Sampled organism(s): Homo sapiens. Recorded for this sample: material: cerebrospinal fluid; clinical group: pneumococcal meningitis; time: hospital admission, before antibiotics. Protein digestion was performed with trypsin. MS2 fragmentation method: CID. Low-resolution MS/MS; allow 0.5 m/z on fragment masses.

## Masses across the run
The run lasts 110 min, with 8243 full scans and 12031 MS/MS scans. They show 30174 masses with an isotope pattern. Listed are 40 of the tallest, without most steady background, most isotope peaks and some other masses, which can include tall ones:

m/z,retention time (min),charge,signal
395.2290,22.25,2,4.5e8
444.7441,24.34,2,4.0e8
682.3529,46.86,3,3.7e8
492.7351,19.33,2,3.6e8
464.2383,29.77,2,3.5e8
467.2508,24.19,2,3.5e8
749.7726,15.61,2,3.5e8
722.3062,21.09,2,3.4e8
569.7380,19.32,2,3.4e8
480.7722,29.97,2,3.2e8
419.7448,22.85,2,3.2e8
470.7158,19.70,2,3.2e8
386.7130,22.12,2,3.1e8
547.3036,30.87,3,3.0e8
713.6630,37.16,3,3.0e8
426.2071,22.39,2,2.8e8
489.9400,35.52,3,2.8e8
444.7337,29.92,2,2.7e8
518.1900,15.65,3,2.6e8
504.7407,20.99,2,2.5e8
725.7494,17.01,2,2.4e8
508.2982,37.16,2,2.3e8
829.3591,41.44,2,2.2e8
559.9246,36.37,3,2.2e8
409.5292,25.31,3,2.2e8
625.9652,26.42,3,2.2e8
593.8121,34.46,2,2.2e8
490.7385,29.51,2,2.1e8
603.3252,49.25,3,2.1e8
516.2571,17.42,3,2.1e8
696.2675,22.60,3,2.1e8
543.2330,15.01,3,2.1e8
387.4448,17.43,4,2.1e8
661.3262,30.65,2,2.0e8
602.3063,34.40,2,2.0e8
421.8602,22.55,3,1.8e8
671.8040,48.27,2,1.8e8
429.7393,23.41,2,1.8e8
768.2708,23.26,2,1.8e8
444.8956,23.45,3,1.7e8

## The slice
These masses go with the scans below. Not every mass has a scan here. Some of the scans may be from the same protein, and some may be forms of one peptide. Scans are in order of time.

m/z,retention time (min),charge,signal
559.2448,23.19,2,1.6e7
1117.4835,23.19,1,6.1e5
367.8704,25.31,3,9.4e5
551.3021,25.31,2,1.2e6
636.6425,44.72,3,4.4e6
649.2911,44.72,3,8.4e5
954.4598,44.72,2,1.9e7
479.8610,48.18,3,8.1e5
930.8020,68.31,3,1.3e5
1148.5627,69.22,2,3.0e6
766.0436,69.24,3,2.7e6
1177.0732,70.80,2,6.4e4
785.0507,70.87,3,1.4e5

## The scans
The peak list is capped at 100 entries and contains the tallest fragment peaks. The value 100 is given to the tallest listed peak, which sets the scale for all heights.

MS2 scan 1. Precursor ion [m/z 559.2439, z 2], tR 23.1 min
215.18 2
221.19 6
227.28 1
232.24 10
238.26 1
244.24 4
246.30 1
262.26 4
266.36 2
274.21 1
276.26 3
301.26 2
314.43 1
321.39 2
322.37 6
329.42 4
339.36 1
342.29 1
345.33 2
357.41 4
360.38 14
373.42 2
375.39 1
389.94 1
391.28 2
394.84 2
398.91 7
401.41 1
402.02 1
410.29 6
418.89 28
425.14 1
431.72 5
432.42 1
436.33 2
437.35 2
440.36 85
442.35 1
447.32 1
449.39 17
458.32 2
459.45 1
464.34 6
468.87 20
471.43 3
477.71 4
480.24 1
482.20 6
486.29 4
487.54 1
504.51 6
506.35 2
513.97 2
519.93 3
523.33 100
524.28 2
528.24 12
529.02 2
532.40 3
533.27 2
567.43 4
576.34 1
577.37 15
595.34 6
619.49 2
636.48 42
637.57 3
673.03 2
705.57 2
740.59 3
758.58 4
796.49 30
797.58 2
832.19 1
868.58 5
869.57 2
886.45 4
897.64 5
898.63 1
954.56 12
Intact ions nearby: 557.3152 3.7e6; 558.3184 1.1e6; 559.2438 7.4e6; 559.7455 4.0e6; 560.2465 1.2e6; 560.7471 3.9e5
Best candidate: YGTC(+57.02)IYQGR (99%)
Protein: Neutrophil defensin 3 (DEFA3, P59666) (or a close relative)
Annotated peaks:
221.19	b2
232.24	y2
262.26	y4²⁺
322.37	b3
360.38	y3
398.91	y6²⁺
440.36	y7-H2O²⁺
449.39	y7²⁺
464.34	b4-H2O
468.87	y8-H2O²⁺
482.20	b4
523.33	y4
524.28	y4 M+1
577.37	b5-H2O
595.34	b5
636.48	y5
637.57	y5 M+1
796.49	y6
797.58	y6 M+1
868.58	b7-H2O
886.45	b7
897.64	y7
898.63	y7 M+1
954.56	y8

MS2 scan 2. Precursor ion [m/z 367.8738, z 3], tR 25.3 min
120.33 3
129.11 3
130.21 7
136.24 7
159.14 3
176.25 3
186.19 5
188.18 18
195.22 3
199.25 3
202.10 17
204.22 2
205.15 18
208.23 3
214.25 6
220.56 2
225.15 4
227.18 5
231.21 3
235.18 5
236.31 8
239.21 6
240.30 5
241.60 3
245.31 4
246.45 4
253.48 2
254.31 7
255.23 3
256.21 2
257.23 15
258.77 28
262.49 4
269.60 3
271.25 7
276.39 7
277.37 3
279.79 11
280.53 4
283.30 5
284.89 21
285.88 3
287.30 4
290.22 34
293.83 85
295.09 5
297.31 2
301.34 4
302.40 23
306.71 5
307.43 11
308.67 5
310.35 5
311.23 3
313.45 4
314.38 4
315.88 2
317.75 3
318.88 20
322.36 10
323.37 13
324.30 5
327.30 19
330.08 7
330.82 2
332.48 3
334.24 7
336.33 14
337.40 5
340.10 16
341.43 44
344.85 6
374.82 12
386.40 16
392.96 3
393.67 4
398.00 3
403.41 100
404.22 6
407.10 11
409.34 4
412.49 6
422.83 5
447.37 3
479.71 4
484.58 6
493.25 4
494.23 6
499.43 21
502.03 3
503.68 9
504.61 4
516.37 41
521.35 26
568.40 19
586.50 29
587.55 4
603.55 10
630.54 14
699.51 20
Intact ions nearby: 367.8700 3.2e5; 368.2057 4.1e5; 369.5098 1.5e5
Best candidate: KEQLSLLDR (85%)
Protein: Alpha-1-antichymotrypsin (SERPINA3, P01011)
Annotated peaks:
258.77	y4²⁺
284.89	b5-H2O²⁺
290.22	y2
293.83	b5²⁺
302.40	y5²⁺
341.43	b6-H2O²⁺
386.40	b3
403.41	y3
404.22	y3 M+1
407.10	b7²⁺
499.43	b4
516.37	y4
568.40	b5-H2O
586.50	b5
587.55	b5 M+1
603.55	y5
699.51	b6

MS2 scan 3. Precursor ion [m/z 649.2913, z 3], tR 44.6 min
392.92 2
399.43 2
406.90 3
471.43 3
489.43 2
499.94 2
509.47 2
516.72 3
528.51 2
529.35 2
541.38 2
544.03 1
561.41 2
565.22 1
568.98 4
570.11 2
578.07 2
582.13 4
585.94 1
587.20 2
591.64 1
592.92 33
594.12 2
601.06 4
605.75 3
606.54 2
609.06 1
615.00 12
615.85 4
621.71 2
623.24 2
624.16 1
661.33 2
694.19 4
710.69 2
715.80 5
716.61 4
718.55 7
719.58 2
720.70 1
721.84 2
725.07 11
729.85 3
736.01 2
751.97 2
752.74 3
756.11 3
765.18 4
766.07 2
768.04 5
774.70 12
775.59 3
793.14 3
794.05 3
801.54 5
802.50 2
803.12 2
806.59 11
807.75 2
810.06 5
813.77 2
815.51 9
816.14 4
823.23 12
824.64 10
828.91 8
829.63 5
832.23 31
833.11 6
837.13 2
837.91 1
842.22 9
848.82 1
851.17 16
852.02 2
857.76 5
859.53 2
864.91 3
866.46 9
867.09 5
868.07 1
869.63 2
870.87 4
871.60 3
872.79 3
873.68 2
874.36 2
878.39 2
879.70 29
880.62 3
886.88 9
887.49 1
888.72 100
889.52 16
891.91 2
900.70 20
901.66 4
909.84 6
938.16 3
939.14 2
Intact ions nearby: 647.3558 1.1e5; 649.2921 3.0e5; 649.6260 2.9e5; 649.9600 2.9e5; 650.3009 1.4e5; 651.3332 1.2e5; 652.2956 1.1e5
Best candidate: unassigned

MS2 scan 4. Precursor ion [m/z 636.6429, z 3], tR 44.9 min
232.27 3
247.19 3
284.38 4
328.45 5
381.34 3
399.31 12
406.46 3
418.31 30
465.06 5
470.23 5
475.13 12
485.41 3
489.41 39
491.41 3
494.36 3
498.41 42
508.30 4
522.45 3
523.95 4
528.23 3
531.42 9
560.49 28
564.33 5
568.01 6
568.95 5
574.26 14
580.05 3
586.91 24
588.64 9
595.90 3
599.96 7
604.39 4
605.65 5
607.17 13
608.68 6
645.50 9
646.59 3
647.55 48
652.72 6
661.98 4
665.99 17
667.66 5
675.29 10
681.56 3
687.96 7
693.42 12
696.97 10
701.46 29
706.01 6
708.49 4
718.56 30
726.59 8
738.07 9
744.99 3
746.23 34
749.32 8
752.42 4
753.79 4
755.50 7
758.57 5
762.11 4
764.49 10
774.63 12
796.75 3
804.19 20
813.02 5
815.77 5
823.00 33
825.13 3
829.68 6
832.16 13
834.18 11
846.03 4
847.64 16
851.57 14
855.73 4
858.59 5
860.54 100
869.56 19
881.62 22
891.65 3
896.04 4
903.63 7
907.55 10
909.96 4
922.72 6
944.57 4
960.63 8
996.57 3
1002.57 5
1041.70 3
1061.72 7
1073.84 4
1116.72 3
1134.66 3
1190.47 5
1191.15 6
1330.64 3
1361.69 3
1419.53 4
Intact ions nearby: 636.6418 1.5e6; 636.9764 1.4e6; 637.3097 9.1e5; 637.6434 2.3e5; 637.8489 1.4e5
Best candidate: AVLDVFEEGTEASAATAVK (99%)
Protein: Alpha-1-antichymotrypsin (SERPINA3, P01011)
Annotated peaks:
284.38	b3
381.34	b4-H2O
399.31	b4
418.31	y4
475.13	y10²⁺
489.41	y5
498.41	b5
531.42	b10²⁺
560.49	y6
568.01	y12²⁺
586.91	b11-H2O²⁺
595.90	b11²⁺
645.50	b6
646.59	b6 M+1
647.55	y7
665.99	b13-H2O²⁺
675.29	b13²⁺
696.97	y14-H2O²⁺
701.46	b14-H2O²⁺ or y8-NH3
706.01	y14²⁺
718.56	y8
746.23	b15²⁺
755.50	y15²⁺
774.63	b7
804.19	y16-H2O²⁺
813.02	y16²⁺
823.00	b17-H2O²⁺
832.16	b17²⁺
847.64	y9
860.54	y17-H2O²⁺
869.56	y17²⁺
881.62	b18²⁺
903.63	b8
960.63	b9
1061.72	b10
1116.72	y12-H2O
1134.66	y12

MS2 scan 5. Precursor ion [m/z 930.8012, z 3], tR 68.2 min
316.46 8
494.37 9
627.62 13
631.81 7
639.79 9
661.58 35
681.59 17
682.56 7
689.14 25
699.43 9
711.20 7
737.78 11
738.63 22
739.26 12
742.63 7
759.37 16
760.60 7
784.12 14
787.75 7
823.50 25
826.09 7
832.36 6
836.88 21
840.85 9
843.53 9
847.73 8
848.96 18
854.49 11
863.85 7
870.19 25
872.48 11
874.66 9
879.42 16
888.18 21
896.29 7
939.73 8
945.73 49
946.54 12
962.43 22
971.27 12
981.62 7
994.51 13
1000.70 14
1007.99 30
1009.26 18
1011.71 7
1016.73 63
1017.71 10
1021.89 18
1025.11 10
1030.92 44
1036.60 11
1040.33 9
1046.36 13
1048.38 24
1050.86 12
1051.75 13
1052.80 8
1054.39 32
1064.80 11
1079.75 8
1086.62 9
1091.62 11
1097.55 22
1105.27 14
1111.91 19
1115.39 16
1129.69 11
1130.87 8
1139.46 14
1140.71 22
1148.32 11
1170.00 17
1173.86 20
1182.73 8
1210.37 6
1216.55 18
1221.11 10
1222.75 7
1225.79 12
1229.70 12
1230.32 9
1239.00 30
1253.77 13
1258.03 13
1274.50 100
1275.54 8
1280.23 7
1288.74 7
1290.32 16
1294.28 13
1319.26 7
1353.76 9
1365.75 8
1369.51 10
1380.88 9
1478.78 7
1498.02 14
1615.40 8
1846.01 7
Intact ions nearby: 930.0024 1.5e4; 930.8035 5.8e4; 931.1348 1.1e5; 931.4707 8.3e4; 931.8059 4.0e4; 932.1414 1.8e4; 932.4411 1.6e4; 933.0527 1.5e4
Best candidate: AAAPEQIAADIPEVVVSLAWDESLAPK (90%)
Protein: Neutrophil defensin 3 (DEFA3, P59666) (or a close relative)
Annotated peaks:
639.79	b13²⁺
681.59	b7
682.56	b7 M+1
689.14	b14²⁺
738.63	b15²⁺
742.63	y7-NH3
759.37	y7
823.50	b9
888.18	b18²⁺
945.73	y8
946.54	y8 M+1
1016.73	y9
1017.71	y9 M+1
1051.75	b11
1052.80	b11 M+1
1129.69	y10
1130.87	y10 M+1
1239.00	b24²⁺
1274.50	b25²⁺
1846.01	b19

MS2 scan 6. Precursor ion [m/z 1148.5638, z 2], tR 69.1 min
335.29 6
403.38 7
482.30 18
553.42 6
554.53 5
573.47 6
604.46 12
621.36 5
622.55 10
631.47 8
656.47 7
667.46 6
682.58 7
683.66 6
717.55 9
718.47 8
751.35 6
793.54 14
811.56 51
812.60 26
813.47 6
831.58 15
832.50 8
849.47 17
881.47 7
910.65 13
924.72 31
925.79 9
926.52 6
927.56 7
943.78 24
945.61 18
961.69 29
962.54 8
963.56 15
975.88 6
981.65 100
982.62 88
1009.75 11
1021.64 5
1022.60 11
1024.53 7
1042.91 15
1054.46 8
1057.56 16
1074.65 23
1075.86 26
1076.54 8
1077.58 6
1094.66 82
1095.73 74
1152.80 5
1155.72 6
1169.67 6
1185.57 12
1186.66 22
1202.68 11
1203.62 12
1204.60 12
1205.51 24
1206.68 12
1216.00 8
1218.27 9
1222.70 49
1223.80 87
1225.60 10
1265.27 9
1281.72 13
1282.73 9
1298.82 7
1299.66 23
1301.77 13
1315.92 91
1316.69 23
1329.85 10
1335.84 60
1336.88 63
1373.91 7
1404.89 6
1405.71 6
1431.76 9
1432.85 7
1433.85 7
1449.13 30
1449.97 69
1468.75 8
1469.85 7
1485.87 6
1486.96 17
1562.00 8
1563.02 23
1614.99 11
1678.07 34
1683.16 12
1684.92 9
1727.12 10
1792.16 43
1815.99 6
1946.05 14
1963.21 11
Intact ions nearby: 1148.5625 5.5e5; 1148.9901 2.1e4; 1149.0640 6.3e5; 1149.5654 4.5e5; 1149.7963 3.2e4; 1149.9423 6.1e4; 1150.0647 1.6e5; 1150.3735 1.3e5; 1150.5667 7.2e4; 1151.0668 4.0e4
Best candidate: DYNLNDILLQLGIEEAFTSK (99%)
Protein: Alpha-1-antichymotrypsin (SERPINA3, P01011)
Annotated peaks:
335.29	y3
482.30	y4
553.42	y5
682.58	y6
717.55	b6-H2O
793.54	y7-H2O
811.56	y7
812.60	y7 M+1
831.58	b7-NH3
832.50	b7-NH3 M+1
924.72	y8
925.79	y8 M+1
943.78	b8-H2O or y17-H2O²⁺
961.69	b8
962.54	b8 M+1
963.56	y9-H2O
981.65	y9
1009.75	y18²⁺
1057.56	b9-NH3
1074.65	b9
1094.66	y10
1202.68	b10
1222.70	y11
1298.82	b11-NH3
1315.92	b11
1335.84	y12
1336.88	y12 M+1
1449.13	y13
1485.87	b13
1562.00	y14
1614.99	b14
1727.12	b15-NH3

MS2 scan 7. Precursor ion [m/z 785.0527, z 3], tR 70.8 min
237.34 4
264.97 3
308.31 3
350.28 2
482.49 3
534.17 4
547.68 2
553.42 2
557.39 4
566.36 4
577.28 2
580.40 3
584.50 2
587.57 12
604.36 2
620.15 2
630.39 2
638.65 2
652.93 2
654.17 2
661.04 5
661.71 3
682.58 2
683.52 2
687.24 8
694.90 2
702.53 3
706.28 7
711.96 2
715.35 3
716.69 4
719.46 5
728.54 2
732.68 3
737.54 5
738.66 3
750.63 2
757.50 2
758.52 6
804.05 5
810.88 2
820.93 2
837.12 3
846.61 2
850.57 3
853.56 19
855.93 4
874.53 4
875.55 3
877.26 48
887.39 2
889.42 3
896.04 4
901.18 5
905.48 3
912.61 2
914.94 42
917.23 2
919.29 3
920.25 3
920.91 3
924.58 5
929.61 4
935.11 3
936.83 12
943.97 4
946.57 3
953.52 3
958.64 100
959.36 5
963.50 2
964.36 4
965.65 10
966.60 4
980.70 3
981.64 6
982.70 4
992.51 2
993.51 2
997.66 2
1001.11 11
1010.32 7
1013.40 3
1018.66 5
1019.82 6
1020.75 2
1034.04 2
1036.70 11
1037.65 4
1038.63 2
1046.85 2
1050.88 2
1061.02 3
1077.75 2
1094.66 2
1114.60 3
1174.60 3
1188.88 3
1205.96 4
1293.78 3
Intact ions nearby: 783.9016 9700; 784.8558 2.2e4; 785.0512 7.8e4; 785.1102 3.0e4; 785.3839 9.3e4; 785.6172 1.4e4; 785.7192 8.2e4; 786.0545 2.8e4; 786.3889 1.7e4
Best candidate: unassigned

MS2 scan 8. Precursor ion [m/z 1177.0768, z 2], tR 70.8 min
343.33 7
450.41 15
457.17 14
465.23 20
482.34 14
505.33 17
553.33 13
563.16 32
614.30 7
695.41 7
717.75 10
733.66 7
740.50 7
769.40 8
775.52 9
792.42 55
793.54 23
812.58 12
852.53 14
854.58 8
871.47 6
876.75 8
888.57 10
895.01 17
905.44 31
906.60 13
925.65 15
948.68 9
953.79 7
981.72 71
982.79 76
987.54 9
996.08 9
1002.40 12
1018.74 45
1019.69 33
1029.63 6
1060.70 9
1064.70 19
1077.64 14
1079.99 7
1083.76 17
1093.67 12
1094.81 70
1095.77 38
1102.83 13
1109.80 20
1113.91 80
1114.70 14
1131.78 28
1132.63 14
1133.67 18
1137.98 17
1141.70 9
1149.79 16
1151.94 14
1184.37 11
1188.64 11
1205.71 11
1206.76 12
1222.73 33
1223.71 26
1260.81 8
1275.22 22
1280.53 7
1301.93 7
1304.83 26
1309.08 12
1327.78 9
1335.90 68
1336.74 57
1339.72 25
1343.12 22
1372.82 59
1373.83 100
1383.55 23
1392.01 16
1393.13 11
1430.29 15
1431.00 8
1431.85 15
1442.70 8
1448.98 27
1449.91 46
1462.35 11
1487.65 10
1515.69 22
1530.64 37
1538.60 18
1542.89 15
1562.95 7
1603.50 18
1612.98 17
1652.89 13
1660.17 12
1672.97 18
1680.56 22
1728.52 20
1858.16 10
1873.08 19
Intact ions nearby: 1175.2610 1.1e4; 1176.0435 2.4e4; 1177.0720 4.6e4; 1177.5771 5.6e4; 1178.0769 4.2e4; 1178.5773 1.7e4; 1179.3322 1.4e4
Relative to scan 6, the neutral mass is about 57.03 Da heavier. Shared peaks include that scan's y4, y5, y9, y10, y11, y12 and y13. Moved by the same mass: that scan's b8 to 1018.74, b9 to 1131.78, b11 to 1372.82, b13 to 1542.89.
Best candidate: (+57.02)-DYNLNDILLQLGIEEAFTSK (70%)
Protein: Alpha-1-antichymotrypsin (SERPINA3, P01011), if the peptide is right
Annotated peaks:
450.41	b3
482.34	y4
553.33	y5
563.16	b4
775.52	b6-NH3
792.42	b6
793.54	b6 M+1
888.57	b7-NH3
905.44	b7
906.60	b7 M+1
981.72	y9
1018.74	b8
1019.69	b8 M+1
1077.64	y10-NH3
1094.81	y10
1095.77	y10 M+1
1113.91	b9-H2O
1131.78	b9
1132.63	b9 M+1
1205.71	y11-NH3
1222.73	y11
1223.71	y11 M+1
1335.90	y12
1336.74	y12 M+1
1372.82	b11
1431.00	y13-H2O
1431.85	y13-NH3
1448.98	y13
1542.89	b13

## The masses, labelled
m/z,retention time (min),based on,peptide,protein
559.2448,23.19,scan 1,YGTC(+57.02)IYQGR,DEFA3 (or a close relative)
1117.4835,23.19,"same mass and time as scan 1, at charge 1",YGTC(+57.02)IYQGR,DEFA3 (or a close relative)
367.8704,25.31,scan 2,KEQLSLLDR,SERPINA3
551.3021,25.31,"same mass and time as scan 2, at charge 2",KEQLSLLDR,SERPINA3
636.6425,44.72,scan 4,AVLDVFEEGTEASAATAVK,SERPINA3
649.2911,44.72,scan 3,unknown,-
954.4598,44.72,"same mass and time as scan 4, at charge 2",AVLDVFEEGTEASAATAVK,SERPINA3
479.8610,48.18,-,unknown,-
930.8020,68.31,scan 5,AAAPEQIAADIPEVVVSLAWDESLAPK,DEFA3 (or a close relative)
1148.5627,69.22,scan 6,DYNLNDILLQLGIEEAFTSK,SERPINA3
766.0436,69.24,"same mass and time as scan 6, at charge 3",DYNLNDILLQLGIEEAFTSK,SERPINA3
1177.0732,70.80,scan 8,(+57.02)-DYNLNDILLQLGIEEAFTSK (uncertain),"SERPINA3, if the peptide is right"
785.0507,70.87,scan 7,unknown,-

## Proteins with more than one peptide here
- Scans 1 and 5: 2 peptides of Neutrophil defensin 3 (DEFA3, P59666). These scans cover residues 30-56 and 80-88 of its 94 residues. Each could also come from a close relative.
- Scans 2, 4 and 6: 3 peptides of Alpha-1-antichymotrypsin (SERPINA3, P01011). These scans cover residues 144-152, 321-340 and 361-379 of its 423 residues. Scan 8 may belong here too.